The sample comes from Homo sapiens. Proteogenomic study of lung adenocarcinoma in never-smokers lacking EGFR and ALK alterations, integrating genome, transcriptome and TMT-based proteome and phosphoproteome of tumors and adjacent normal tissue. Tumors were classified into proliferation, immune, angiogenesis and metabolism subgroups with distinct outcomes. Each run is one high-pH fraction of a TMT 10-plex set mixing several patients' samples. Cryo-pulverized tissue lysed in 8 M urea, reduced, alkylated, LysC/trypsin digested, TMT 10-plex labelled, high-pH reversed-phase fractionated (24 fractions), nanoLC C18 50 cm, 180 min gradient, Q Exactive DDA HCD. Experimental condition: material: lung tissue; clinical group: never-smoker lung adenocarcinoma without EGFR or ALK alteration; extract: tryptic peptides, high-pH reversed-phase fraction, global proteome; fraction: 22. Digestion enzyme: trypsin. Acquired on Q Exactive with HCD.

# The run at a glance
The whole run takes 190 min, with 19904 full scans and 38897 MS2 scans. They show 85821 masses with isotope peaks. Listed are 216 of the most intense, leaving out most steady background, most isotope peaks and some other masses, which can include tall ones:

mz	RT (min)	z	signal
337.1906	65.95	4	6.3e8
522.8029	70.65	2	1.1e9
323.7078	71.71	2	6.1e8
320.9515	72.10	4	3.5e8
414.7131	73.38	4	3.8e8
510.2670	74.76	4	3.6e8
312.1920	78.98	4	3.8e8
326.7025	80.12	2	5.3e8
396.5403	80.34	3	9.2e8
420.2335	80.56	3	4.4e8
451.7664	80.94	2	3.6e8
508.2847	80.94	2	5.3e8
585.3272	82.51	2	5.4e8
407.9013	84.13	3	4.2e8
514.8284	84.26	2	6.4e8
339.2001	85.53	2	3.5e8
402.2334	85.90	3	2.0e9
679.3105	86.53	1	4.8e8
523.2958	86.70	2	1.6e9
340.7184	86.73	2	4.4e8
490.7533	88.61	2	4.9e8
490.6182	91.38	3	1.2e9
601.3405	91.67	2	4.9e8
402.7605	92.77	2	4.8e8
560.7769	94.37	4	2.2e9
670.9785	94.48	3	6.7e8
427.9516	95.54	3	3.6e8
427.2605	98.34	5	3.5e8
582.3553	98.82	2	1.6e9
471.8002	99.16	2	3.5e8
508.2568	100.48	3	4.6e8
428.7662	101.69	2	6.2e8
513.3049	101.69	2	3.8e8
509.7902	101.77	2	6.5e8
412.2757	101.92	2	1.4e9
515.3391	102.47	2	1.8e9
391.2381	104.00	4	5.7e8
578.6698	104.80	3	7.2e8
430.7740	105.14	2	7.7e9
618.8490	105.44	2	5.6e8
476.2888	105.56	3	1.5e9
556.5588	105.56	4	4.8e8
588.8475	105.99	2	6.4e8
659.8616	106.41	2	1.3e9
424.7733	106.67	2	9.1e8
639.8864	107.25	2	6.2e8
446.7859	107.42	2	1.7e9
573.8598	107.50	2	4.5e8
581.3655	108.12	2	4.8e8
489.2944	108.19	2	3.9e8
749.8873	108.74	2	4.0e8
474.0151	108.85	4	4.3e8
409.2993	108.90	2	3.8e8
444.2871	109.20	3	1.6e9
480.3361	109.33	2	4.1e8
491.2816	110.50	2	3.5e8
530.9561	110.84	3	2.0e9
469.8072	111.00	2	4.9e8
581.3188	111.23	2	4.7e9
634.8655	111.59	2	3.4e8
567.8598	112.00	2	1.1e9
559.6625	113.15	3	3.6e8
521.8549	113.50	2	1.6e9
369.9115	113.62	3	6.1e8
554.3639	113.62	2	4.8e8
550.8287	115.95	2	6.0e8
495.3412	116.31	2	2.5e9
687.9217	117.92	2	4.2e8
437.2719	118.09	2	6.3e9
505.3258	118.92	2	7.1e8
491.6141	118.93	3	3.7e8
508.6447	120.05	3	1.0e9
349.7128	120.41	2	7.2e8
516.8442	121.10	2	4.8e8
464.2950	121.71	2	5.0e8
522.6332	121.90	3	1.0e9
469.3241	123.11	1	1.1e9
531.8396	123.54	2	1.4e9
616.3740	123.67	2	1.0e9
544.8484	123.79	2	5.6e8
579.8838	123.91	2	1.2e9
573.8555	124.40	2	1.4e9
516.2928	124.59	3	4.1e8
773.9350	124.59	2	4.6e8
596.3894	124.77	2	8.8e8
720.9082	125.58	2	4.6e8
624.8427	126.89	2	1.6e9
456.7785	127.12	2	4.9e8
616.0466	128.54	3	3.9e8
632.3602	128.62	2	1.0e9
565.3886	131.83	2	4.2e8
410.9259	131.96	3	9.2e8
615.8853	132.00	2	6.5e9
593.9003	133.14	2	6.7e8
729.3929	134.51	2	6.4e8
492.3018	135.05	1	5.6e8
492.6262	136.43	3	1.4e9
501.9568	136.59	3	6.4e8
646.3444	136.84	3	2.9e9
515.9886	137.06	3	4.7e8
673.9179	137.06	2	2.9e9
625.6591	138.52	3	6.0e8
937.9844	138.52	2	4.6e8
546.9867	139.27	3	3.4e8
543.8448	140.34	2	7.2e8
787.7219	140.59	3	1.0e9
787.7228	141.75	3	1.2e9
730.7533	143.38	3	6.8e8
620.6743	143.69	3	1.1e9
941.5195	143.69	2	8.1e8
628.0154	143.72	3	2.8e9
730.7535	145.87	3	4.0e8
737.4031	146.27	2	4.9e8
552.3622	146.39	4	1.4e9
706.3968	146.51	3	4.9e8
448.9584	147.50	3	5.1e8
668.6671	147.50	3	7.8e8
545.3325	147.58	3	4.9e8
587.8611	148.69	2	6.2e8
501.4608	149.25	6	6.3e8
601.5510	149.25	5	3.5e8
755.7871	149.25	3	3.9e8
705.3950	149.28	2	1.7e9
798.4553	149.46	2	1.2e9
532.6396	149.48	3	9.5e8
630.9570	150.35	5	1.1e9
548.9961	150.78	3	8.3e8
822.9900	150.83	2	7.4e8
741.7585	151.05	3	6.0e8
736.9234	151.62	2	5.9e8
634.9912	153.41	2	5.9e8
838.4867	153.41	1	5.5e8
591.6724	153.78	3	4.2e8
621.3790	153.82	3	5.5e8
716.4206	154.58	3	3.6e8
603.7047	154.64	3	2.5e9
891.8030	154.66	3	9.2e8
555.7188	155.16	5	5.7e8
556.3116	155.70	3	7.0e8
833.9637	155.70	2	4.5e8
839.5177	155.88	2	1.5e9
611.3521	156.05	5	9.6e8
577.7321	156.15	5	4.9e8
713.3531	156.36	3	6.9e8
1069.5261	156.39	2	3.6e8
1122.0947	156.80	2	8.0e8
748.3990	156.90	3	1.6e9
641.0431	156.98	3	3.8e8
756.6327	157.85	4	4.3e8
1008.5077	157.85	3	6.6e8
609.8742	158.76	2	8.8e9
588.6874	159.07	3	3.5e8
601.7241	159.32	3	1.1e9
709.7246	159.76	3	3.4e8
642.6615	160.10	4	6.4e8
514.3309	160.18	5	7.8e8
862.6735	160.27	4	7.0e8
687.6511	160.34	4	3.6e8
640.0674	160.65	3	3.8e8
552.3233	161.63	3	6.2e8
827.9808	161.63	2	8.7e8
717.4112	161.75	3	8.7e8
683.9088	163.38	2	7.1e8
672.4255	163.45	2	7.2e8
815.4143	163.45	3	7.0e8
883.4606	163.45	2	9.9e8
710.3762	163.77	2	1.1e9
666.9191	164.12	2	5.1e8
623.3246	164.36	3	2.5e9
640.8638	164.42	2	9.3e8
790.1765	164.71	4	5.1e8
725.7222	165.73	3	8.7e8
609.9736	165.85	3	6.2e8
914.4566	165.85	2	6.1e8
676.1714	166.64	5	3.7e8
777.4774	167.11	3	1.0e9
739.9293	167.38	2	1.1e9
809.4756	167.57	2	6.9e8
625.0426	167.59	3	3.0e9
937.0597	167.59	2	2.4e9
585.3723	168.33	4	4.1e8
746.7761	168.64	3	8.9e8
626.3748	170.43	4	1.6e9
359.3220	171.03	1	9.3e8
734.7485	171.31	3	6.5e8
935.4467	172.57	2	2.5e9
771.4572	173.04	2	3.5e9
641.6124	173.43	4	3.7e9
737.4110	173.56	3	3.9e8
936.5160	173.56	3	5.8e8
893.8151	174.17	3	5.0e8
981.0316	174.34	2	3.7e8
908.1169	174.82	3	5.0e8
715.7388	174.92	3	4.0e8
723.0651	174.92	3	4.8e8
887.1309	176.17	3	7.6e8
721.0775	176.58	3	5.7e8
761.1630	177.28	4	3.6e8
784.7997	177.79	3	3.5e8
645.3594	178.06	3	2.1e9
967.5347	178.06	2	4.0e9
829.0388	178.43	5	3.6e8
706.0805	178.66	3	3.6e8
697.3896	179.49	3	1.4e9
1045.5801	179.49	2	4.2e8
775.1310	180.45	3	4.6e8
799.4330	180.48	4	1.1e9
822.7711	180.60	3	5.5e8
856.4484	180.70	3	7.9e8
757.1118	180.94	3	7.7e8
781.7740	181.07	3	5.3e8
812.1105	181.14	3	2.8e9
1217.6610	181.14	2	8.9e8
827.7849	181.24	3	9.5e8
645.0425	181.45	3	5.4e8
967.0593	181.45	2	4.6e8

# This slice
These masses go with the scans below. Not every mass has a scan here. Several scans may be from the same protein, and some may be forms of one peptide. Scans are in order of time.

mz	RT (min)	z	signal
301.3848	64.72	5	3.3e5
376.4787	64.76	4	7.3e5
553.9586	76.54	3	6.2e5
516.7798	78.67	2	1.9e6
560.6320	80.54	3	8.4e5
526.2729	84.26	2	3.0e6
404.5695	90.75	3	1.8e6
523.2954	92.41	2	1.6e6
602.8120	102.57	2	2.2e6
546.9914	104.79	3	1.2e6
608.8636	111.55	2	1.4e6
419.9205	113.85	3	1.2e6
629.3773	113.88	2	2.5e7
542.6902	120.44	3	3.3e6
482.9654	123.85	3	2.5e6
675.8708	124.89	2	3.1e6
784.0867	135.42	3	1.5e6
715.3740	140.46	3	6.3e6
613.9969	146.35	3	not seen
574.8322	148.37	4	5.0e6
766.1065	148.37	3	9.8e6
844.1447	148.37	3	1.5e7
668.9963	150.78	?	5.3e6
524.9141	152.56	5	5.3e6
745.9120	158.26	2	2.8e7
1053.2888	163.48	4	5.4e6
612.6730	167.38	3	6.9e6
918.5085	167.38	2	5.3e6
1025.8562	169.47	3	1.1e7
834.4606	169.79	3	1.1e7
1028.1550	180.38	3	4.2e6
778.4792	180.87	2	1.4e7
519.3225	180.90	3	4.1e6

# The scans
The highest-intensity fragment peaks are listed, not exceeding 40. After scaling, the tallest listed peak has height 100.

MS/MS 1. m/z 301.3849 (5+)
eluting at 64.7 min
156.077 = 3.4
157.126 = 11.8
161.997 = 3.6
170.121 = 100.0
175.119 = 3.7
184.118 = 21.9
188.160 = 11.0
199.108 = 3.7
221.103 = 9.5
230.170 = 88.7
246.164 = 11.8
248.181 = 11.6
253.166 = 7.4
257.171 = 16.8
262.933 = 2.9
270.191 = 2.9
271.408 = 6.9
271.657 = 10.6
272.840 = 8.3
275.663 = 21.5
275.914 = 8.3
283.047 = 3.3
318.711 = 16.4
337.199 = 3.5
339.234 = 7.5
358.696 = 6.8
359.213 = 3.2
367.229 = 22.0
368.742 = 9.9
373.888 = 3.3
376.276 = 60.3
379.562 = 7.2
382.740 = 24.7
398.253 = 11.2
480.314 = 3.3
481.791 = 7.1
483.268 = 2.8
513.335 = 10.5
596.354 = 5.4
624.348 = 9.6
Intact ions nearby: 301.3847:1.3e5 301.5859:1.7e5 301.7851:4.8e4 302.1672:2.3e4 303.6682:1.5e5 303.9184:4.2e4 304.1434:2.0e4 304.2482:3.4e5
Fragment ions: 184.118 = b1^2; 230.170 = whole tag; 257.171 = y2^2; 318.711 = b3^2; 339.234 = a1; 367.229 = b1; 376.276 = y1; 379.562 = y7^3; 382.740 = b4^2; 398.253 = internal LRQ; 480.314 = b2; 513.335 = y2
Peptide: (tmt)-HLRQPEHK(tmt) [secure, 99%]
Source protein: Gasdermin-D (GSDMD, P57764)

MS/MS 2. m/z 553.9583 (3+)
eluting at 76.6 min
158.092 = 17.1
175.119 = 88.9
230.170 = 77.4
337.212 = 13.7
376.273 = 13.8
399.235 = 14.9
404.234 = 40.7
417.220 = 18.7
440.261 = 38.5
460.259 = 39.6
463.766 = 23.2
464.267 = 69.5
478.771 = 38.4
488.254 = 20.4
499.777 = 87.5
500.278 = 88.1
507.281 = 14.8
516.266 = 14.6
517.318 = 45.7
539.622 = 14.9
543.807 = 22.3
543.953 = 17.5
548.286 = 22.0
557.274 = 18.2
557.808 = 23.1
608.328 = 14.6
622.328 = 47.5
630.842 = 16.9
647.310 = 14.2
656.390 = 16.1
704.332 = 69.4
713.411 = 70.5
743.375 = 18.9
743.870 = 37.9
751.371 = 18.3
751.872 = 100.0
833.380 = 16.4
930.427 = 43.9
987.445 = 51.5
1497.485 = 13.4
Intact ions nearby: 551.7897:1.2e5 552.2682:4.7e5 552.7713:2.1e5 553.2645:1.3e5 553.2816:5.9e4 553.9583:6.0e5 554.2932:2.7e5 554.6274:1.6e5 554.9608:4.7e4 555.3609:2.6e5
Fragment ions: 158.092 = y1-NH3; 175.119 = y1; 230.170 = whole tag; 337.212 = b4^2; 404.234 = b2; 417.220 = y3; 478.771 = b7^2; 507.281 = b8^2; 517.318 = b3; 548.286 = parent-NH3^3; 557.808 = b9^2; 622.328 = b10^2; 647.310 = y5; 656.390 = b4-NH3; 704.332 = y6; 713.411 = b5-NH3; 743.375 = b12^2; 833.380 = y7; 930.427 = y8; 987.445 = y9
Peptide: (tmt)-SSIRGPEGTEQNR [secure, 99%]
Source protein: Rho GTPase-activating protein 9 (ARHGAP9, Q9BRR9)

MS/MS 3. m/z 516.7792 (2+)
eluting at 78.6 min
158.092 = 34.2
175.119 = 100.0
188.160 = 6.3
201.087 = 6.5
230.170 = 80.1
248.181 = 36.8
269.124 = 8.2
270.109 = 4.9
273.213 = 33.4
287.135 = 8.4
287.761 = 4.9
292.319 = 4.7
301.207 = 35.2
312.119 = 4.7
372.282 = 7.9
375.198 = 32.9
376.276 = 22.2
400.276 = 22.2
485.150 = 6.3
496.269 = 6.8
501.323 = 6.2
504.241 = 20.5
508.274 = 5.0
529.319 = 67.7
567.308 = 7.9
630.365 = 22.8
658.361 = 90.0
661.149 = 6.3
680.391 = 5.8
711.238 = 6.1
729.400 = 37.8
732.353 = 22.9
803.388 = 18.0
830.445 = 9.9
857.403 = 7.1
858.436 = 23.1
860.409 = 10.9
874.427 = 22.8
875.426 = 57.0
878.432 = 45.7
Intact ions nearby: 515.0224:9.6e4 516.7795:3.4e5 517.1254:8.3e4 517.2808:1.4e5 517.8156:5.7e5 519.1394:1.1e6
Fragment ions: 158.092 = y1-NH3; 175.119 = y1; 201.087 = internal EA; 230.170 = whole tag; 273.213 = a1; 287.135 = y2-NH3; 301.207 = b1; 372.282 = a2; 375.198 = y3; 400.276 = b2; 501.323 = a3; 504.241 = y4; 529.319 = b3; 630.365 = a4; 658.361 = b4; 729.400 = b5; 732.353 = y6; 830.445 = a6; 858.436 = b6
Peptide: (tmt)-AVEEAER [probable, 95%]
Source protein: Ubiquitin carboxyl-terminal hydrolase 8 (USP8, P40818)

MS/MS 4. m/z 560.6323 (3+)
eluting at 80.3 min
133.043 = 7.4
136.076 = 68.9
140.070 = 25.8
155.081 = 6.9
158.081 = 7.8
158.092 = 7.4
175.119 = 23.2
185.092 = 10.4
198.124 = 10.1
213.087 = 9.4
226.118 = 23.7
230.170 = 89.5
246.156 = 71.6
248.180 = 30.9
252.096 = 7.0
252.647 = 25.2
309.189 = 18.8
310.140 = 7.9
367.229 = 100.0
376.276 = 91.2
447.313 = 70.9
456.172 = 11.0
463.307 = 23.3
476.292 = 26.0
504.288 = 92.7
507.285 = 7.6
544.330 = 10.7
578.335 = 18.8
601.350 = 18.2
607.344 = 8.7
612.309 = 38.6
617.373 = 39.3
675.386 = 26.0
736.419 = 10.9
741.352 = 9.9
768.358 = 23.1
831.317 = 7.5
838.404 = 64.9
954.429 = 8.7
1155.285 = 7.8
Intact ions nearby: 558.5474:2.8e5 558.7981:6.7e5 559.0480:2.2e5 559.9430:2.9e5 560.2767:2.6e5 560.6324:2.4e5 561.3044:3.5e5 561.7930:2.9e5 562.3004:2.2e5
Fragment ions: 155.081 = internal GP; 158.092 = y1-NH3; 175.119 = y1; 185.092 = internal PD-CO; 198.124 = internal PQ-CO; 213.087 = internal PD; 226.118 = internal PQ; 230.170 = whole tag; 246.156 = y2; 252.647 = b2^2; 309.189 = b3^2; 310.140 = internal PPD; 367.229 = b1; 476.292 = a2; 504.288 = b2; 612.309 = y6; 617.373 = b3; 741.352 = y7; 838.404 = y8
Peptide: (tmt)-HHLPQPEGPPDAR [secure, 99%]
Source protein: Protein Shroom2 (SHROOM2, Q13796)

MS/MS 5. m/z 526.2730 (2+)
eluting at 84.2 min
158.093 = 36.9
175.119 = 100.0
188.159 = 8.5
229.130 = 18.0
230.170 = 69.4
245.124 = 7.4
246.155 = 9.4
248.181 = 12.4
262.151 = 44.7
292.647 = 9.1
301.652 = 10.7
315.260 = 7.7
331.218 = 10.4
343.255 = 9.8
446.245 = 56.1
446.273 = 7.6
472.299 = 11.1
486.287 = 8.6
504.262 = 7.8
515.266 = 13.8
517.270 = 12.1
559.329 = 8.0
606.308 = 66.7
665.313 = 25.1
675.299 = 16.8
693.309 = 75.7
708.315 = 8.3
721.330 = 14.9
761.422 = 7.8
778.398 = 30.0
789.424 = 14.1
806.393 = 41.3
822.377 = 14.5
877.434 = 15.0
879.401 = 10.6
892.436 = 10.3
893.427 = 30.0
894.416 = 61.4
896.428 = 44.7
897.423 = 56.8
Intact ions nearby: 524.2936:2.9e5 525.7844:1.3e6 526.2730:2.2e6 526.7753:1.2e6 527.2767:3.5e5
Fragment ions: 158.093 = y1-NH3; 175.119 = y1; 229.130 = y2-NH3; 230.170 = whole tag; 246.155 = y2; 331.218 = b1; 446.245 = b2; 446.273 = y4; 517.270 = parent-H2O^2; 606.308 = y5; 665.313 = a4; 675.299 = b4-H2O; 693.309 = b4; 721.330 = y6; 778.398 = a5; 806.393 = b5; 877.434 = b6
Peptide: (tmt)-TDC(cam)SLAR [secure, 99%]
Source protein: SLIT-ROBO Rho GTPase-activating protein 2 (SRGAP2, O75044)

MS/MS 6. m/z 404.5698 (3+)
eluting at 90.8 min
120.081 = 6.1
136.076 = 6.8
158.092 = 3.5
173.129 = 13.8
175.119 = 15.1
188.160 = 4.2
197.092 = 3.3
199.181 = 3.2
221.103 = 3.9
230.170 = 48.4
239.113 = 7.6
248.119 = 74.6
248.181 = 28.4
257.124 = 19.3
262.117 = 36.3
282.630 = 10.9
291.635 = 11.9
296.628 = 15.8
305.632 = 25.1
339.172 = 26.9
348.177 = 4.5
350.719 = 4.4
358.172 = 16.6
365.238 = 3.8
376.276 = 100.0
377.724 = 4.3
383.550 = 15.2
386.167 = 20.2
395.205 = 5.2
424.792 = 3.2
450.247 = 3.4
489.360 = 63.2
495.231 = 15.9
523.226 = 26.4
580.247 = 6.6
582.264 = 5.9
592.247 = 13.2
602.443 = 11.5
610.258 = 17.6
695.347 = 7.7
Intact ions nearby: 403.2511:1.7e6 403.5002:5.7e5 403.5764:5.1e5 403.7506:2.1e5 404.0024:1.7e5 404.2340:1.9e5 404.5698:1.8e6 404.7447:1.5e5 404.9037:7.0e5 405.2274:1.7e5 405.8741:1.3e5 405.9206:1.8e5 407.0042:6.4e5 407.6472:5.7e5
Fragment ions: 230.170 = whole tag; 262.117 = b5^2; 296.628 = b6-H2O^2; 305.632 = b6^2; 376.276 = y1; 489.360 = y2; 495.231 = a5; 523.226 = b5; 582.264 = a6; 592.247 = b6-H2O; 602.443 = y3; 610.258 = b6
Peptide: QHDAASLLK(tmt) [probable, 95%]
Source protein: Rho GTPase-activating protein 18 (ARHGAP18, Q8N392)

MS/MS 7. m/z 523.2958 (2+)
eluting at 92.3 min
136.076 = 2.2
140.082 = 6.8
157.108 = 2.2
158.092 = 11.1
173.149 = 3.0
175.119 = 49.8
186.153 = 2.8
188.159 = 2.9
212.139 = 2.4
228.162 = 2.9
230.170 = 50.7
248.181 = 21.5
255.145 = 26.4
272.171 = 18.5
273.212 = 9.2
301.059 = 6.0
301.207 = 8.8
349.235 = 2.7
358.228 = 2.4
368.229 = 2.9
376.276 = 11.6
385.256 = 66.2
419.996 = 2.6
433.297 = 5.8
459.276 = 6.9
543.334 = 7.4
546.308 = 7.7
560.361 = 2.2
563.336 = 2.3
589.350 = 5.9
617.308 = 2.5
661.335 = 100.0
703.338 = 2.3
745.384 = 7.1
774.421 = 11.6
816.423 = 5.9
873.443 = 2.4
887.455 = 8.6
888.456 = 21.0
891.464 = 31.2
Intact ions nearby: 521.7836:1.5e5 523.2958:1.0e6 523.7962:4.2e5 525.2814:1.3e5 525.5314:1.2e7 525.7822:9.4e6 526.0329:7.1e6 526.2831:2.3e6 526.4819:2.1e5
Fragment ions: 157.108 = y1-H2O; 158.092 = y1-NH3; 175.119 = y1; 230.170 = whole tag; 255.145 = y2-NH3; 272.171 = y2; 273.212 = a1; 301.207 = b1; 358.228 = b2; 368.229 = y3-NH3; 385.256 = y3; 459.276 = b3; 546.308 = b4; 661.335 = b5; 745.384 = y7; 774.421 = b6
Peptide: (tmt)-AGTSDLPR [secure, 99%]
Source protein: Protein Shroom2 (SHROOM2, Q13796)

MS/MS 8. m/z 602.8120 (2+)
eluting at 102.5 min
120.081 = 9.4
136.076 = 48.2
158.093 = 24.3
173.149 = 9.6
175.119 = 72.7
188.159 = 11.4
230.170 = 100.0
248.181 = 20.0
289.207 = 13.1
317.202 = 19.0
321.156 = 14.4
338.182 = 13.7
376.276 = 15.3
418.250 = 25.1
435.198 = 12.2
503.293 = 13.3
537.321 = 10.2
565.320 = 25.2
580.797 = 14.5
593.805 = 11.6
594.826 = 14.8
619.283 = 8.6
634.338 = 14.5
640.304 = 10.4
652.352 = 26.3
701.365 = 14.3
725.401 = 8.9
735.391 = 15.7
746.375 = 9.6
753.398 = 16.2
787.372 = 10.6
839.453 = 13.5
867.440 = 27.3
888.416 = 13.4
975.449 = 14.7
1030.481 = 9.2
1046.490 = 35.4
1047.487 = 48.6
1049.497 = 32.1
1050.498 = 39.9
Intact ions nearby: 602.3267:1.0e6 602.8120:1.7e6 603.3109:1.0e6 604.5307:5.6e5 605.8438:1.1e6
Fragment ions: 120.081 = Imm-F; 136.076 = Imm-Y; 158.093 = y1-NH3; 175.119 = y1; 230.170 = whole tag; 289.207 = a1; 317.202 = b1; 321.156 = y2-NH3; 338.182 = y2; 418.250 = b2; 435.198 = y3-NH3; 537.321 = a3; 565.320 = b3; 593.805 = parent-H2O^2; 634.338 = b4-H2O; 640.304 = y5; 652.352 = b4; 725.401 = a5; 735.391 = b5-H2O; 753.398 = b5; 787.372 = y6; 867.440 = b6; 888.416 = y7
Peptide: (tmt)-STFSTNYR [secure, 99%]
Source protein: Keratin, type I cytoskeletal 18 (KRT18, P05783) (or a close relative)

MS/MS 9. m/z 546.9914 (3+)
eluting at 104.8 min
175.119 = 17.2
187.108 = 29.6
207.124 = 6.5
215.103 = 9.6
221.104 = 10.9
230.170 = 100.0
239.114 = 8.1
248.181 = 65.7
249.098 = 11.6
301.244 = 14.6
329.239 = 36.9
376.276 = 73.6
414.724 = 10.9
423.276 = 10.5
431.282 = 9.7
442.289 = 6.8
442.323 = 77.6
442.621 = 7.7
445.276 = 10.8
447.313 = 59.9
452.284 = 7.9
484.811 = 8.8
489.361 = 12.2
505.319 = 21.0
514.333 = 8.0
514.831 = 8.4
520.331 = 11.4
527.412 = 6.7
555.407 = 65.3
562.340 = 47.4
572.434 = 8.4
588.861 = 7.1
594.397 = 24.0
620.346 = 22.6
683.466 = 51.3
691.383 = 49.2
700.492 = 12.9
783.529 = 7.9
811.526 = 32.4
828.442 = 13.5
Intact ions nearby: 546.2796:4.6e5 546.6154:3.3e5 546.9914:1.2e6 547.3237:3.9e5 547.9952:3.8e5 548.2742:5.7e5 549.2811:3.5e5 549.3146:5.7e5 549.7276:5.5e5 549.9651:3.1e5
Fragment ions: 230.170 = whole tag; 301.244 = a1; 329.239 = b1; 376.276 = y1; 414.724 = y5^2; 442.323 = b2; 447.313 = y2; 527.412 = a3; 555.407 = b3; 562.340 = y3; 683.466 = b4; 691.383 = y4; 783.529 = a5; 811.526 = b5; 828.442 = y5
Peptide: (tmt)-VLIQQHEDAK(tmt) [secure, 99%]
Source protein: Protein Shroom2 (SHROOM2, Q13796)

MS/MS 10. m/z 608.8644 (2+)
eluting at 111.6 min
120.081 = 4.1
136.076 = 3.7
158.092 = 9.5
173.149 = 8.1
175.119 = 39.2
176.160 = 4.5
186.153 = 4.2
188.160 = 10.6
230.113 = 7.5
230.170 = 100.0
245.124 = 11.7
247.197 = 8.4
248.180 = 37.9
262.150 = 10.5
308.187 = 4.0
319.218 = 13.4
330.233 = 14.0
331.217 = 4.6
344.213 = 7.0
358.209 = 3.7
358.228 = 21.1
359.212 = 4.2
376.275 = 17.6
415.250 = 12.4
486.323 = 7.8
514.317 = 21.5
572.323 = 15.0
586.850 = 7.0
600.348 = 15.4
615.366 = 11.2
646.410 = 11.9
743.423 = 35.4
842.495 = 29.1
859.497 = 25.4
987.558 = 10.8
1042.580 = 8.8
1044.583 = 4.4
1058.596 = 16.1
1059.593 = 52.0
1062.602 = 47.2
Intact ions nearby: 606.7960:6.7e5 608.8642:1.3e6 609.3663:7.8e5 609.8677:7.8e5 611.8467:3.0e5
Fragment ions: 158.092 = y1-NH3; 175.119 = y1; 230.170 = whole tag; 245.124 = y2-NH3; 262.150 = y2; 330.233 = a1; 358.209 = y3-NH3; 358.228 = b1; 415.250 = b2; 486.323 = a3; 514.317 = b3; 600.348 = parent-NH3^2; 615.366 = b4; 743.423 = b5; 842.495 = b6; 859.497 = y8
Peptide: (tmt)-QGVTQVLSR [secure, 99%]
Source protein: DNA-directed RNA polymerase III subunit RPC2 (POLR3B, Q9NW08)

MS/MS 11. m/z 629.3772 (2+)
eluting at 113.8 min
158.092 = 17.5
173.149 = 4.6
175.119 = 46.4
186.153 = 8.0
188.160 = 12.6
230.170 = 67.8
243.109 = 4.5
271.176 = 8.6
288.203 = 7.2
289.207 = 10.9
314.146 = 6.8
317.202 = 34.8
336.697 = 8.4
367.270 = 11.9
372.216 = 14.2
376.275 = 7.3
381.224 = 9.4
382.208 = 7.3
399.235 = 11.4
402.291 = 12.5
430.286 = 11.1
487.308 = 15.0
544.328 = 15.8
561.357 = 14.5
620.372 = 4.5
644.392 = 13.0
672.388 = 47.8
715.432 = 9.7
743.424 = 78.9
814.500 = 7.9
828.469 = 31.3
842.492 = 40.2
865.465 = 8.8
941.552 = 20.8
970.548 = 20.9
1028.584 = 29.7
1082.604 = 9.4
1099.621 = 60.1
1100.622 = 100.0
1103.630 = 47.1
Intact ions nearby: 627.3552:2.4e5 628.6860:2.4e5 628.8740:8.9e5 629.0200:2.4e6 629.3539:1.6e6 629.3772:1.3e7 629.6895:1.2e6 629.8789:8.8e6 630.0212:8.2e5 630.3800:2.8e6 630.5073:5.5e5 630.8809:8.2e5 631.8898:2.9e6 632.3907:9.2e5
Fragment ions: 158.092 = y1-NH3; 175.119 = y1; 230.170 = whole tag; 243.109 = internal GGQ; 271.176 = y2-NH3; 288.203 = y2; 289.207 = a1; 314.146 = internal GGQA; 317.202 = b1; 399.235 = y3-NH3; 402.291 = a2; 430.286 = b2; 487.308 = b3; 544.328 = b4; 620.372 = parent-H2O^2; 644.392 = a5; 672.388 = b5; 715.432 = a6; 743.424 = b6; 814.500 = a7; 828.469 = y8; 842.492 = b7; 941.552 = y9; 970.548 = b8
Peptide: (tmt)-SLGGQAVQIR [secure, 99%]
Source protein: Scinderin (SCIN, Q9Y6U3)

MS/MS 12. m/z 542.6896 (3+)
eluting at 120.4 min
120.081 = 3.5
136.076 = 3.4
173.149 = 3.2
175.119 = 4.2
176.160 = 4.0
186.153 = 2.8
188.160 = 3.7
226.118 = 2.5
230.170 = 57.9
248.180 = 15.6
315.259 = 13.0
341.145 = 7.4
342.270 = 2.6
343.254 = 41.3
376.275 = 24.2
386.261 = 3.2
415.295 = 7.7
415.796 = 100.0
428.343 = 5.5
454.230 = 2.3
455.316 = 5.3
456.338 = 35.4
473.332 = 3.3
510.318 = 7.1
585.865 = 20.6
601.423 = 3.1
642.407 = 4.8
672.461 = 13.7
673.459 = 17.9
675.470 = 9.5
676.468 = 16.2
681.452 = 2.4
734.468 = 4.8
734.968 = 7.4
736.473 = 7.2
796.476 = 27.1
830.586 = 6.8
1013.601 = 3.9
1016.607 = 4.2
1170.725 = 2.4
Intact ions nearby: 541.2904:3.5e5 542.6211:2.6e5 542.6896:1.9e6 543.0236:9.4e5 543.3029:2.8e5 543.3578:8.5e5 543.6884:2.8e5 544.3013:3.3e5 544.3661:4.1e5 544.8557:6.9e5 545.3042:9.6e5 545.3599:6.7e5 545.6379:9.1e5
Fragment ions: 226.118 = internal PQ; 230.170 = whole tag; 315.259 = a1; 341.145 = internal PQD; 343.254 = b1; 376.275 = y1; 415.796 = y3^2; 428.343 = a2; 454.230 = internal LPQD; 455.316 = internal PK(tmt); 456.338 = b2; 585.865 = y6^2; 642.407 = y7^2; 681.452 = b4; 796.476 = b5; 830.586 = y3; 1170.725 = y6
Peptide: (tmt)-LLPQDPK(tmt)K(tmt) [secure, 99%]
Source protein: Maleylacetoacetate isomerase (GSTZ1, O43708)

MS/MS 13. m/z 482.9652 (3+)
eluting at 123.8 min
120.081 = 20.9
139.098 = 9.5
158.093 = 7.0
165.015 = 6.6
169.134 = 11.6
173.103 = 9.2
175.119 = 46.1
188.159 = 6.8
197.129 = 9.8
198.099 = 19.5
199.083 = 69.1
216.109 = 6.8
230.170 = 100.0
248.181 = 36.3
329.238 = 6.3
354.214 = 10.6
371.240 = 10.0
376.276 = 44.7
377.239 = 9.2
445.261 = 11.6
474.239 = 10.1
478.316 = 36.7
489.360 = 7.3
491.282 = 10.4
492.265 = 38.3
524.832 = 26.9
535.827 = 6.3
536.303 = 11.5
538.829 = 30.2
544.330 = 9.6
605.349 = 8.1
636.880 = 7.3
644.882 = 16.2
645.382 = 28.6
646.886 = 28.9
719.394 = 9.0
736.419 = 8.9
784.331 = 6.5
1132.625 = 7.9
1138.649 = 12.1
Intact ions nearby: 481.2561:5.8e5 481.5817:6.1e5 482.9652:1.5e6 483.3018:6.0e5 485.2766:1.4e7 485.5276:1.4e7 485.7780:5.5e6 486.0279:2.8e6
Fragment ions: 120.081 = Imm-F; 158.093 = y1-NH3; 175.119 = y1; 230.170 = whole tag; 354.214 = y3-NH3; 371.240 = y3; 377.239 = b1; 478.316 = y6^2; 492.265 = b2; 535.827 = y7^2; 538.829 = b5^2; 605.349 = b3; 719.394 = b4
Peptide: (tmt)-FDLNK(tmt)PVR [secure, 99%]
Source protein: Rabankyrin-5 (ANKFY1, Q9P2R3)

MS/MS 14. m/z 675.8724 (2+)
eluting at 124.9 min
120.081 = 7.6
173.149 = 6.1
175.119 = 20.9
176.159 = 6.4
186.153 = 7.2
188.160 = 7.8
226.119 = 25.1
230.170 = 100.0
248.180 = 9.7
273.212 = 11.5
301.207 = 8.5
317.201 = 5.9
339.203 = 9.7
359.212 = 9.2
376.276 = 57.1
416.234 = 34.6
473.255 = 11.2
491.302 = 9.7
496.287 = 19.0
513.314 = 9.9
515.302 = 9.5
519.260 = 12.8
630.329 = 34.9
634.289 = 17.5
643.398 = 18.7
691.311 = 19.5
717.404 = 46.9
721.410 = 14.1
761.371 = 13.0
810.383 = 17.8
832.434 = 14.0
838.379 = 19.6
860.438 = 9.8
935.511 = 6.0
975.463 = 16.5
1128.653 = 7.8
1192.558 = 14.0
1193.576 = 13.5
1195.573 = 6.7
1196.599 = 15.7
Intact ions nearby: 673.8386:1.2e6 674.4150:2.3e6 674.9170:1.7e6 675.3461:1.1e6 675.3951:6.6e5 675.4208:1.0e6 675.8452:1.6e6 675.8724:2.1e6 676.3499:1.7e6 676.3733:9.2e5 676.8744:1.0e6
Fragment ions: 230.170 = whole tag; 273.212 = a1; 301.207 = b1; 376.276 = y1; 416.234 = b2; 491.302 = y2; 515.302 = b3; 630.329 = b4; 721.410 = y4; 761.371 = b5; 860.438 = b6; 935.511 = y6; 975.463 = b7
Peptide: (tmt)-ADVDMVDK(tmt) [secure, 99%]
Source protein: Rabankyrin-5 (ANKFY1, Q9P2R3)
Probably mixed in: (tmt)-SSDDGFPQIR (2+), giving 175.119 = y1; 513.314 = y4; 519.260 = b3; 634.289 = b4; 691.311 = b5; 717.404 = y6; 832.434 = y7; 838.379 = b6

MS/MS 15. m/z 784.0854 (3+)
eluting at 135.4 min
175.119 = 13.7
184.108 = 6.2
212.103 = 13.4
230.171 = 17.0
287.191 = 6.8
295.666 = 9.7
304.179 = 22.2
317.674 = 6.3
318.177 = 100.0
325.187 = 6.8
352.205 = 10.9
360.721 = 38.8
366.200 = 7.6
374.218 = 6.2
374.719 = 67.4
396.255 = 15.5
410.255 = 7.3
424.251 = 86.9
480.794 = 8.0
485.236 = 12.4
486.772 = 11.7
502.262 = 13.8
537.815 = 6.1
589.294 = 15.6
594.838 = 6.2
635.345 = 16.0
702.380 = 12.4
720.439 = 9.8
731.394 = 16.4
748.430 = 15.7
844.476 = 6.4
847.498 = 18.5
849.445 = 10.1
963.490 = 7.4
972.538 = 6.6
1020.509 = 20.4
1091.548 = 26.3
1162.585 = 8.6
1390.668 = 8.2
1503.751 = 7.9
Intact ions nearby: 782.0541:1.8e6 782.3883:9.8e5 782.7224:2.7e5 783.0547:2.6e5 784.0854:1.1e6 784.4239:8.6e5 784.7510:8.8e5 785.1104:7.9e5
Fragment ions: 175.119 = y1; 184.108 = internal PN-CO; 212.103 = internal PN; 230.171 = whole tag; 287.191 = b1; 318.177 = b4^2; 325.187 = internal PNI; 374.719 = b5^2; 396.255 = a2; 424.251 = b2; 480.794 = b7^2; 485.236 = y4-NH3; 502.262 = y4; 537.815 = b8^2; 589.294 = y5; 594.838 = b9^2; 635.345 = b4; 702.380 = y6; 720.439 = a5; 748.430 = b5; 847.498 = b6; 849.445 = y7; 963.490 = y8; 1020.509 = y9; 1091.548 = y10; 1162.585 = y11; 1390.668 = y13; 1503.751 = y14
Peptide: (tmt)-GHPNIVINNAAGNFISPTER [secure, 99%]
Source protein: 2,4-dienoyl-CoA reductase [(3E)-enoyl-CoA-producing], mitochondrial (DECR1, Q16698)

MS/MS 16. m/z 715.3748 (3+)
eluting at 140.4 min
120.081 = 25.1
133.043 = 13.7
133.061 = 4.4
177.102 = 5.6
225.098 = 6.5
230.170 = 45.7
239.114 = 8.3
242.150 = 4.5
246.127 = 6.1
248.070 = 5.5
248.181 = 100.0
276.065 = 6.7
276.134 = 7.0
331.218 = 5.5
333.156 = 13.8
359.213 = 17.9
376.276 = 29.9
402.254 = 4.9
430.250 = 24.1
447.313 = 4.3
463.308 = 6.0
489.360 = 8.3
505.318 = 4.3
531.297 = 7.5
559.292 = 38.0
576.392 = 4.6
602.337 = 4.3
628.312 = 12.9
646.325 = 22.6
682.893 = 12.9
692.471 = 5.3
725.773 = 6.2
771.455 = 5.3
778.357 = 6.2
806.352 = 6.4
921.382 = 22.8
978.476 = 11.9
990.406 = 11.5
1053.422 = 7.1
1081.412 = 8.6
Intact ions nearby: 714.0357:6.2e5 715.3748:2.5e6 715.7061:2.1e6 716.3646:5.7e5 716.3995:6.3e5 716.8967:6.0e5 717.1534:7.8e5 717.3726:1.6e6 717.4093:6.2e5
Fragment ions: -
Peptide: no reliable match

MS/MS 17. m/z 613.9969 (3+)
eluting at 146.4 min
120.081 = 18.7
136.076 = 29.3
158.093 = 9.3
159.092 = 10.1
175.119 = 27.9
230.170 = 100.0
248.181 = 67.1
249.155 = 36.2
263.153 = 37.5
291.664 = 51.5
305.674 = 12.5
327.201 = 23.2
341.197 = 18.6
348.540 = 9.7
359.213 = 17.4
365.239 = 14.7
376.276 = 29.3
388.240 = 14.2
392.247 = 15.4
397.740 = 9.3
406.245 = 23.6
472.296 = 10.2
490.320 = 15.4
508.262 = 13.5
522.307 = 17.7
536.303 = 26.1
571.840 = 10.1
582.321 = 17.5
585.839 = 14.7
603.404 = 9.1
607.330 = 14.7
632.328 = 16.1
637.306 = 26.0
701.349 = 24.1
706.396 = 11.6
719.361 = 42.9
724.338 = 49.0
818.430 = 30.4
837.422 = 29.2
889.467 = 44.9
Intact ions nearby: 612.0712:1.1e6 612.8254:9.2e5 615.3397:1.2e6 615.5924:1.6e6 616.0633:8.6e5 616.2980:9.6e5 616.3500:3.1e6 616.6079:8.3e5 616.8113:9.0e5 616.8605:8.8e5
Fragment ions: 136.076 = Imm-Y; 158.093 = y1-NH3; 175.119 = y1; 230.170 = whole tag; 359.213 = b1; 472.296 = b2; 632.328 = b3; 637.306 = y6; 701.349 = b4-H2O; 719.361 = b4; 724.338 = y7; 818.430 = b5; 837.422 = y8; 889.467 = b6
Peptide: (tmt)-EIC(cam)SVAIISGGQGYR selected as M+1 [probable, 90%]
Source protein: Rho guanine nucleotide exchange factor 10-like protein (ARHGEF10L, Q9HCE6)

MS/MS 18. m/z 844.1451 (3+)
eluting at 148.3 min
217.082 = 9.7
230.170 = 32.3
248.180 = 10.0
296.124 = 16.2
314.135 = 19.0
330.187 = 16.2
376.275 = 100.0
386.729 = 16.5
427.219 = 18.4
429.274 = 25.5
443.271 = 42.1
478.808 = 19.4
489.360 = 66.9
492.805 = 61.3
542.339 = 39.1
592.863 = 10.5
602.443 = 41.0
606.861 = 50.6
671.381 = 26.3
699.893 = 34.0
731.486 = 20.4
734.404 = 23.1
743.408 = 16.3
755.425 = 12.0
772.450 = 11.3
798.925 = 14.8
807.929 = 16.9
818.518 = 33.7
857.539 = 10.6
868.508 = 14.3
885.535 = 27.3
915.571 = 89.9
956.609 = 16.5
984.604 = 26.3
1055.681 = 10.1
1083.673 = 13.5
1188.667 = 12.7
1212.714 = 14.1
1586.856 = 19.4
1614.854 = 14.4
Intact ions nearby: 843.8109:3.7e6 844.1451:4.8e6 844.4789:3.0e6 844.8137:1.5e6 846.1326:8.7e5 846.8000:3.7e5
Fragment ions: 217.082 = internal SE; 230.170 = whole tag; 296.124 = internal SEP-H2O; 314.135 = internal SEP; 330.187 = b4^2; 376.275 = y1; 386.729 = b5^2; 427.219 = internal PSEL; 443.271 = b6^2; 489.360 = y2; 492.805 = b7^2; 542.339 = b8^2; 602.443 = y3; 606.861 = b9^2; 671.381 = b10^2; 699.893 = b11^2; 731.486 = y4; 734.404 = b12-H2O^2; 743.408 = b12^2; 755.425 = b5-NH3; 772.450 = b5; 798.925 = b13-H2O^2; 807.929 = b13^2; 818.518 = y5; 857.539 = a6; 868.508 = b6-NH3; 885.535 = b6; 915.571 = y6; 956.609 = a7; 984.604 = b7; 1055.681 = a8; 1083.673 = b8; 1188.667 = y9; 1212.714 = b9; 1586.856 = a13; 1614.854 = b13
Peptide: (tmt)-GRSELIVVEEGSEPSELIK(tmt) selected as M+1 [secure, 99%]
Source protein: Scinderin (SCIN, Q9Y6U3)

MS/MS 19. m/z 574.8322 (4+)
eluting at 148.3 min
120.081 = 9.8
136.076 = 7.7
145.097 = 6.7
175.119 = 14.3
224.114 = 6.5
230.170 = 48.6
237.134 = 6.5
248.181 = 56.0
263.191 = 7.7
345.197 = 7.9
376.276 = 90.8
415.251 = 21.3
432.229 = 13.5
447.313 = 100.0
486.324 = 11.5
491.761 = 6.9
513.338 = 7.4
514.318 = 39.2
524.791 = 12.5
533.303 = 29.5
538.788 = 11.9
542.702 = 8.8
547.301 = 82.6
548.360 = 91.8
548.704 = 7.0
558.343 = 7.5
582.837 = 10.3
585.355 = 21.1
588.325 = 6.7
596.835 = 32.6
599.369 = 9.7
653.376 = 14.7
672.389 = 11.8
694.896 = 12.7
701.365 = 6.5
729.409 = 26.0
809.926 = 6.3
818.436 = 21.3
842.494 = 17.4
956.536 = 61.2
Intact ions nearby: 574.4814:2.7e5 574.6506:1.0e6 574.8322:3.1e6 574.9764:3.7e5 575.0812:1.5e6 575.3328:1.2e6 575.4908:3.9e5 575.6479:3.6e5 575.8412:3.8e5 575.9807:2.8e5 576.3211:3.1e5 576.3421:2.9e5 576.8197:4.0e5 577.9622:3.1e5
Fragment ions: 230.170 = whole tag; 237.134 = internal HV; 376.276 = y1; 415.251 = b3; 447.313 = y2; 486.324 = a4; 514.318 = b4; 538.788 = b10-NH3^2; 547.301 = b10^2; 548.360 = y3; 585.355 = b5; 588.325 = b11-NH3^2; 596.835 = b11^2; 653.376 = b12^2; 672.389 = b6; 694.896 = b13-H2O^2; 729.409 = b7; 809.926 = b15-NH3^2; 818.436 = b15^2; 842.494 = b8; 956.536 = b9
Peptide: (tmt)-AGGVASGLNHVLTNDLTAK(tmt) [secure, 99%]
Source protein: Scinderin (SCIN, Q9Y6U3)

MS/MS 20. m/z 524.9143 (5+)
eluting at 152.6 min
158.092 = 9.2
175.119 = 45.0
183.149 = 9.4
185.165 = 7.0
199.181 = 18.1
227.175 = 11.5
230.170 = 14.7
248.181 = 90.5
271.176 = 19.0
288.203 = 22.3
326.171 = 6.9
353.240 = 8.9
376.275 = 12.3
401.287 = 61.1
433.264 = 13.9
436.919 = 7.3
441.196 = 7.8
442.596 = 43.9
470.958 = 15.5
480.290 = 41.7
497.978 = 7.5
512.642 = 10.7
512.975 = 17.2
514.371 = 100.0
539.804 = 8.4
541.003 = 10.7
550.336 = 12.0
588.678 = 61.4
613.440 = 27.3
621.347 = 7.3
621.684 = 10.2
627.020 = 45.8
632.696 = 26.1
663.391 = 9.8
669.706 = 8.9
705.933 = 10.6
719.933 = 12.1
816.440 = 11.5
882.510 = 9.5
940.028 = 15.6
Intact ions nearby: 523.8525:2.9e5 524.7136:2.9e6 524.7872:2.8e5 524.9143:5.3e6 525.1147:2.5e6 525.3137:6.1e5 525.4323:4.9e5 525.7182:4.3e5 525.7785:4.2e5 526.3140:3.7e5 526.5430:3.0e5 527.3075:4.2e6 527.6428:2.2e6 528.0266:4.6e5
Fragment ions: -
Peptide: not identified

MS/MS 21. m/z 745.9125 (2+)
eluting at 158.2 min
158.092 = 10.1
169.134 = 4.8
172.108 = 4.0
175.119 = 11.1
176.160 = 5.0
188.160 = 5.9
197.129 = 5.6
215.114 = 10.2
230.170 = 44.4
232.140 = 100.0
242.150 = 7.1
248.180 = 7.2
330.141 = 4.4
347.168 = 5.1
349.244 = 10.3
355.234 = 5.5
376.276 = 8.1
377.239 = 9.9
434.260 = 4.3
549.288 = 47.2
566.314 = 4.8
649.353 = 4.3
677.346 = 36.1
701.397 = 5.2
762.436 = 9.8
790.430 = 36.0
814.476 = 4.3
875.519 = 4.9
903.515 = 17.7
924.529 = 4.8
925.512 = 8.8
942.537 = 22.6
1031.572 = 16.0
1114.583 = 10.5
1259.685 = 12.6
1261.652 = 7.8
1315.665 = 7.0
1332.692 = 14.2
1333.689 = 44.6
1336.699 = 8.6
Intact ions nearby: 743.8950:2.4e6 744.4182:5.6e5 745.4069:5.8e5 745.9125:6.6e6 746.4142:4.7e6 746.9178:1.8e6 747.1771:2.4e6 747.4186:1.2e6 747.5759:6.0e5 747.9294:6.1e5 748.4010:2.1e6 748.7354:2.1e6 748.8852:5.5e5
Fragment ions: 158.092 = y1-NH3; 175.119 = y1; 215.114 = y2-NH3; 230.170 = whole tag; 232.140 = y2; 242.150 = internal QL; 330.141 = y3-NH3; 347.168 = y3; 349.244 = a1; 355.234 = internal QLL; 377.239 = b1; 434.260 = b2; 549.288 = b3; 649.353 = a4; 677.346 = b4; 701.397 = y6; 762.436 = a5; 790.430 = b5; 814.476 = y7; 875.519 = a6; 903.515 = b6; 924.529 = y8-H2O; 925.512 = y8-NH3; 942.537 = y8; 1031.572 = b7; 1114.583 = y10; 1259.685 = b9
Peptide: (tmt)-FGDQLLQIDGR [secure, 99%]
Source protein: Syntenin-2 (SDCBP2, Q9H190)

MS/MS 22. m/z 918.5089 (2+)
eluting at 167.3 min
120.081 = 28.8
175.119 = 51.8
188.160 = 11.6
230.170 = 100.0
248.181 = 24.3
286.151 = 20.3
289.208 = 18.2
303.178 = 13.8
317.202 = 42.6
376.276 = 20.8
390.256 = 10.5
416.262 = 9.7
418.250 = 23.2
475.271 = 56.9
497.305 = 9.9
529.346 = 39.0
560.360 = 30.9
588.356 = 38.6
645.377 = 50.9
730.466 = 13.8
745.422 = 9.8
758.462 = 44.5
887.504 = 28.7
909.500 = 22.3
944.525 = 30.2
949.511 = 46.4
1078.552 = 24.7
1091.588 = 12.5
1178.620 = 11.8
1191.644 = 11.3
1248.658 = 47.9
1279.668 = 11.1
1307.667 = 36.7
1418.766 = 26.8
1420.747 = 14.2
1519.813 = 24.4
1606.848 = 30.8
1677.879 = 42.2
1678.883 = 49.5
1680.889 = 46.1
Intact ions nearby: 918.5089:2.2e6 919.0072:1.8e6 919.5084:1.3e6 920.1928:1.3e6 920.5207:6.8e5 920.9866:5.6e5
Fragment ions: 120.081 = Imm-F; 175.119 = y1; 230.170 = whole tag; 286.151 = y2-NH3; 289.208 = a1; 303.178 = y2; 317.202 = b1; 390.256 = a2; 416.262 = y3; 418.250 = b2; 475.271 = b3; 529.346 = y4; 560.360 = a4; 588.356 = b4; 645.377 = b5; 730.466 = a6; 745.422 = y6; 758.462 = b6; 887.504 = b7; 909.500 = parent-H2O^2; 944.525 = b8; 949.511 = y8; 1078.552 = y9; 1091.588 = b9; 1178.620 = b10; 1191.644 = y10; 1248.658 = y11; 1279.668 = a11; 1307.667 = b11; 1418.766 = y13; 1420.747 = b12; 1519.813 = y14
Peptide: (tmt)-STGIGIEGFSELIQR [secure, 99%]
Source protein: Polyunsaturated fatty acid lipoxygenase ALOX15B (ALOX15B, O15296)

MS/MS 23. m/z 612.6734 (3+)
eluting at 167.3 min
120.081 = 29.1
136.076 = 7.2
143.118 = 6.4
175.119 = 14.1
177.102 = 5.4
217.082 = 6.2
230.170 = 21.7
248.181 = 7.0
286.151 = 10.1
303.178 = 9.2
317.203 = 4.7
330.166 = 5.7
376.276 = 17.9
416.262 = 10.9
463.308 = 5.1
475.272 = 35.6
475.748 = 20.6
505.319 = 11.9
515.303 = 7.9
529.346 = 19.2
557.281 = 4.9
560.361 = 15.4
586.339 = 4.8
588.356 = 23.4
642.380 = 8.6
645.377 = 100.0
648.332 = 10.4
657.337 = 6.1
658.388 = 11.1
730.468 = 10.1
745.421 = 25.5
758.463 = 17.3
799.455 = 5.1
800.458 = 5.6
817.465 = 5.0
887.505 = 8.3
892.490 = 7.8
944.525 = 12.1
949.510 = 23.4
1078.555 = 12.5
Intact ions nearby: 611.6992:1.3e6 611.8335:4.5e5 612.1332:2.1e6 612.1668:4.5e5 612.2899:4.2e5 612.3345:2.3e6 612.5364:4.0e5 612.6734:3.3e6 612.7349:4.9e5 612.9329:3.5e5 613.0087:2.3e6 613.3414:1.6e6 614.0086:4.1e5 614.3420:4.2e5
The same neutral mass as scan 22, in a different charge state and at about the same time. Shared peaks include scan 22's b8, y1, y2, y3, y4, y6, y8 and y9.
Fragment ions: 120.081 = Imm-F; 175.119 = y1; 217.082 = internal SE; 230.170 = whole tag; 286.151 = y2-NH3; 303.178 = y2; 317.203 = b1; 330.166 = internal SEL; 416.262 = y3; 475.272 = b3; 529.346 = y4; 560.361 = a4; 588.356 = b4; 645.377 = b5; 658.388 = y5; 730.468 = a6; 745.421 = y6; 758.463 = b6; 887.505 = b7; 892.490 = y7; 944.525 = b8; 949.510 = y8; 1078.555 = y9
Peptide: (tmt)-STGIGIEGFSELIQR [secure, 99%]
Source protein: Polyunsaturated fatty acid lipoxygenase ALOX15B (ALOX15B, O15296)

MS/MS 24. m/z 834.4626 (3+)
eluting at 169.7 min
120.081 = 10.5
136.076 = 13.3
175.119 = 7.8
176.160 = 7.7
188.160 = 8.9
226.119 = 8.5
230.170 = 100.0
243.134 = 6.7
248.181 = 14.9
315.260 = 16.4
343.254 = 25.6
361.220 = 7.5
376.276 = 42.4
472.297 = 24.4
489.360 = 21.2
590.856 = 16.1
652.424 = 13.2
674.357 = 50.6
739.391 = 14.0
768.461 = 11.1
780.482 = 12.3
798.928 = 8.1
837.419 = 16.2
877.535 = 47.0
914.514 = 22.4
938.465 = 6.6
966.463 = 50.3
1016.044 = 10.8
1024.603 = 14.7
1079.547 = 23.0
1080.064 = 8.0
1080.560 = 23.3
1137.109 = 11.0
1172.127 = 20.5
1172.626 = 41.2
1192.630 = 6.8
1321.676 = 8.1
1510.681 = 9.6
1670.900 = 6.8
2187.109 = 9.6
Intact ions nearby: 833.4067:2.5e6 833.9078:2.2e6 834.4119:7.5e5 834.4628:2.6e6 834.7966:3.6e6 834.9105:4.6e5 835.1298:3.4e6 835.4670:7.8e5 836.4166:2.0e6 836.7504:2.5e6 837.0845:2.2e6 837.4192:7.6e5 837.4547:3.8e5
Fragment ions: 120.081 = Imm-F; 136.076 = Imm-Y; 226.119 = internal PGA; 230.170 = whole tag; 243.134 = internal EI; 315.260 = a1; 343.254 = b1; 376.276 = y1; 472.297 = b2; 489.360 = y2; 590.856 = y8^2; 652.424 = y3; 674.357 = b4; 739.391 = b10^2; 768.461 = y11^2; 780.482 = y5; 837.419 = b5; 877.535 = y6; 914.514 = y13^2; 938.465 = a6; 966.463 = b6; 1024.603 = y7; 1079.547 = b7; 1080.064 = y16^2; 1192.630 = b8; 1321.676 = b9
Peptide: (tmt)-LESDYEILERFPGAYLK(tmt) [secure, 99%]
Source protein: Isoleucine--tRNA ligase, cytoplasmic (IARS1, P41252)

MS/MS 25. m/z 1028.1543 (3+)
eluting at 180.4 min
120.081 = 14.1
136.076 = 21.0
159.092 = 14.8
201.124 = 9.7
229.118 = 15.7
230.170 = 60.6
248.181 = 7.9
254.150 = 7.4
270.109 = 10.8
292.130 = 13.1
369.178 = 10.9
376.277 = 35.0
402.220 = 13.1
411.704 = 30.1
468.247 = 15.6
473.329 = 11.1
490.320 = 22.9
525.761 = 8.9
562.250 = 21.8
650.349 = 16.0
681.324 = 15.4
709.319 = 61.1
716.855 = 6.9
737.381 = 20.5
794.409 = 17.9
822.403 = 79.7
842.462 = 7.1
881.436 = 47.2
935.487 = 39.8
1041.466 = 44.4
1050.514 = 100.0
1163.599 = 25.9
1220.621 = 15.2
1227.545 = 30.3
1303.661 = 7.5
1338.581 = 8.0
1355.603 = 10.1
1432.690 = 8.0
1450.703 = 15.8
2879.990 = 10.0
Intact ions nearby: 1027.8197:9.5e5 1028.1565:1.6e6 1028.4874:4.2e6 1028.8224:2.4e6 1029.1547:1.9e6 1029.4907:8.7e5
Fragment ions: 120.081 = Imm-F; 136.076 = Imm-Y; 159.092 = Imm-W; 201.124 = internal ID-CO; 229.118 = internal ID; 230.170 = whole tag; 292.130 = internal YQ; 376.277 = y1; 402.220 = b2; 490.320 = y2; 562.250 = b3; 650.349 = y3; 681.324 = a4; 709.319 = b4; 737.381 = y4; 794.409 = a5; 822.403 = b5; 881.436 = y6; 935.487 = b6; 1041.466 = y7; 1050.514 = b7; 1163.599 = b8; 1220.621 = b9; 1227.545 = y8; 1303.661 = b10-H2O; 1338.581 = y9-NH3; 1355.603 = y9; 1432.690 = b11-H2O; 1450.703 = b11
Peptide: (tmt)-GDC(cam)FIIDLGTEIYQWC(cam)GSSC(cam)NK(tmt) selected as M+1 [secure, 98%]
Source protein: Scinderin (SCIN, Q9Y6U3)

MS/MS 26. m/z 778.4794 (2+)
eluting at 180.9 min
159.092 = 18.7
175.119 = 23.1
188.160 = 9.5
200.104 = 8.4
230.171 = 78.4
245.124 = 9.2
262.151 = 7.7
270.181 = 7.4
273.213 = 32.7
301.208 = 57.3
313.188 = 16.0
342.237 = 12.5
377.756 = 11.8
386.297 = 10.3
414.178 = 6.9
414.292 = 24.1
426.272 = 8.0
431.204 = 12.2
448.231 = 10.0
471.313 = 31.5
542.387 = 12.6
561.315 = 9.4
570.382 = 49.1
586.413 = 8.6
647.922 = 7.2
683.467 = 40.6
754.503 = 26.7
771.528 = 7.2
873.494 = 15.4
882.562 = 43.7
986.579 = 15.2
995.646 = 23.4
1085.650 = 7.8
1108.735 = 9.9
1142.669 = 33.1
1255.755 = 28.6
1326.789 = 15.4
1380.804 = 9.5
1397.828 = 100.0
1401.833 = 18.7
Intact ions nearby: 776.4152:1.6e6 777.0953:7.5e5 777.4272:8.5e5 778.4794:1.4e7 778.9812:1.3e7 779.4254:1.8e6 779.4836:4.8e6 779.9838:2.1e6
Fragment ions: 159.092 = Imm-W; 175.119 = y1; 200.104 = internal AQ; 230.171 = whole tag; 245.124 = y2-NH3; 262.151 = y2; 270.181 = internal LGV; 273.213 = a1; 301.208 = b1; 313.188 = internal LAQ; 386.297 = a2; 414.292 = b2; 426.272 = internal LAQL; 431.204 = y3-NH3; 448.231 = y3; 471.313 = b3; 542.387 = a4; 561.315 = y4; 570.382 = b4; 683.467 = b5; 754.503 = b6; 873.494 = y7; 882.562 = b7; 986.579 = y8; 995.646 = b8; 1085.650 = y9; 1108.735 = b9; 1142.669 = y10; 1255.755 = y11
Peptide: (tmt)-ALGVLAQLIWSR [secure, 99%]
Source protein: Citrate synthase, mitochondrial (CS, O75390)

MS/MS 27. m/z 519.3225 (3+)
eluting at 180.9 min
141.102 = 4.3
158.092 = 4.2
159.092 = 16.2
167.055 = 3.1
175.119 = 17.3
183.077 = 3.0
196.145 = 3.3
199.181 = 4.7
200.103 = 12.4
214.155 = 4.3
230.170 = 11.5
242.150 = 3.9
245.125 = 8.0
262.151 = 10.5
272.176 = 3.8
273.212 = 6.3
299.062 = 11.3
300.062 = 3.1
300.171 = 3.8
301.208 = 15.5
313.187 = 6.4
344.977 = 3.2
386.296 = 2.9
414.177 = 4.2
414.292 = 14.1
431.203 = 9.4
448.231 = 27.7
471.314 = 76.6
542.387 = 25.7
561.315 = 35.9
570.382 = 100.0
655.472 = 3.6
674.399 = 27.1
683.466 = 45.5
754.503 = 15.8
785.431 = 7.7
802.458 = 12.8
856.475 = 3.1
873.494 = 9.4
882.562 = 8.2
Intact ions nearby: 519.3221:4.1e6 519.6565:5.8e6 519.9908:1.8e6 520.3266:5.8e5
Same neutral mass as scan 26, in a different charge state and at about the same time. The peaks in common include scan 26's b5, b6, b7, y1, y2, y3, y4 and y7.
Fragment ions: 158.092 = y1-NH3; 159.092 = Imm-W; 175.119 = y1; 200.103 = internal AQ; 214.155 = internal QL-CO; 230.170 = whole tag; 242.150 = internal QL; 245.125 = y2-NH3; 262.151 = y2; 272.176 = internal IW-CO; 273.212 = a1; 300.171 = internal IW; 301.208 = b1; 313.187 = internal LAQ; 386.296 = a2; 414.292 = b2; 431.203 = y3-NH3; 448.231 = y3; 471.314 = b3; 542.387 = a4; 561.315 = y4; 570.382 = b4; 655.472 = a5; 674.399 = y5; 683.466 = b5; 754.503 = b6; 785.431 = y6-NH3; 802.458 = y6; 856.475 = y7-NH3; 873.494 = y7; 882.562 = b7
Peptide: (tmt)-ALGVLAQLIWSR [secure, 99%]
Source protein: Citrate synthase, mitochondrial (CS, O75390)

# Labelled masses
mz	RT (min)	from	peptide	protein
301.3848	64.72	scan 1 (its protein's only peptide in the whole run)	(tmt)-HLRQPEHK(tmt)	GSDMD (rests on one peptide)
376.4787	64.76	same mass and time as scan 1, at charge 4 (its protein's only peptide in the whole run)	(tmt)-HLRQPEHK(tmt)	GSDMD (rests on one peptide)
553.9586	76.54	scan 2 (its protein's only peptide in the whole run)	(tmt)-SSIRGPEGTEQNR	ARHGAP9 (rests on one peptide)
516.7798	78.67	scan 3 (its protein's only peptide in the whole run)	(tmt)-AVEEAER	USP8 (rests on one peptide)
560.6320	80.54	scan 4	(tmt)-HHLPQPEGPPDAR	SHROOM2
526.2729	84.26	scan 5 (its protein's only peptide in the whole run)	(tmt)-TDC(cam)SLAR	SRGAP2 (rests on one peptide)
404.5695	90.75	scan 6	QHDAASLLK(tmt)	ARHGAP18
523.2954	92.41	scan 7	(tmt)-AGTSDLPR	SHROOM2
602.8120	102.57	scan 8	(tmt)-STFSTNYR	KRT18 (or a close relative)
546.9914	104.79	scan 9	(tmt)-VLIQQHEDAK(tmt)	SHROOM2
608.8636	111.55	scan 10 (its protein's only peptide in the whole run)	(tmt)-QGVTQVLSR	POLR3B (rests on one peptide)
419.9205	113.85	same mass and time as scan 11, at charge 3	(tmt)-SLGGQAVQIR	SCIN
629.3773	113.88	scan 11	(tmt)-SLGGQAVQIR	SCIN
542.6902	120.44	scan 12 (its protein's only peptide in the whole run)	(tmt)-LLPQDPK(tmt)K(tmt)	GSTZ1 (rests on one peptide)
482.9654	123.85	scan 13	(tmt)-FDLNK(tmt)PVR	ANKFY1
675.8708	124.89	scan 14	(tmt)-ADVDMVDK(tmt)	ANKFY1
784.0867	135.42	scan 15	(tmt)-GHPNIVINNAAGNFISPTER	DECR1
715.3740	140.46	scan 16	not assigned	-
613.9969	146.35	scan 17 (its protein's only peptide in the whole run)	(tmt)-EIC(cam)SVAIISGGQGYR selected as M+1	ARHGEF10L (rests on one peptide)
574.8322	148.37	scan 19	(tmt)-AGGVASGLNHVLTNDLTAK(tmt)	SCIN
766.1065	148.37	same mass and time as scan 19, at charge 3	(tmt)-AGGVASGLNHVLTNDLTAK(tmt)	SCIN
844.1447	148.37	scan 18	(tmt)-GRSELIVVEEGSEPSELIK(tmt) selected as M+1	SCIN
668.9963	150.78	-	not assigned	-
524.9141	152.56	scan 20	not assigned	-
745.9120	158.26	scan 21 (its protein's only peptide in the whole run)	(tmt)-FGDQLLQIDGR	SDCBP2 (rests on one peptide)
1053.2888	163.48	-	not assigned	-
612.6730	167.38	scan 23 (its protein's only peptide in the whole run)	(tmt)-STGIGIEGFSELIQR	ALOX15B (rests on one peptide)
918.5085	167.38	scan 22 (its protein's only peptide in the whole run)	(tmt)-STGIGIEGFSELIQR	ALOX15B (rests on one peptide)
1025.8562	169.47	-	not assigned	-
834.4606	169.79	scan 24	(tmt)-LESDYEILERFPGAYLK(tmt)	IARS1
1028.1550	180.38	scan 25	(tmt)-GDC(cam)FIIDLGTEIYQWC(cam)GSSC(cam)NK(tmt) selected as M+1	SCIN
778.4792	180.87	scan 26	(tmt)-ALGVLAQLIWSR	CS
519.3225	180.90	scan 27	(tmt)-ALGVLAQLIWSR	CS

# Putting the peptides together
- Scans 4, 7 and 9: 3 peptides of Protein Shroom2 (SHROOM2, Q13796). These scans cover residues 518-530, 861-868 and 1537-1546 of its 1616 residues.
- Scans 11, 18, 19 and 25: 4 peptides of Scinderin (SCIN, Q9Y6U3). These scans cover residues 119-137, 163-184, 204-222 and 463-472 of its 715 residues.
- Scans 13 and 14: 2 peptides of Rabankyrin-5 (ANKFY1, Q9P2R3). These scans cover residues 280-287 and 1147-1154 of its 1169 residues.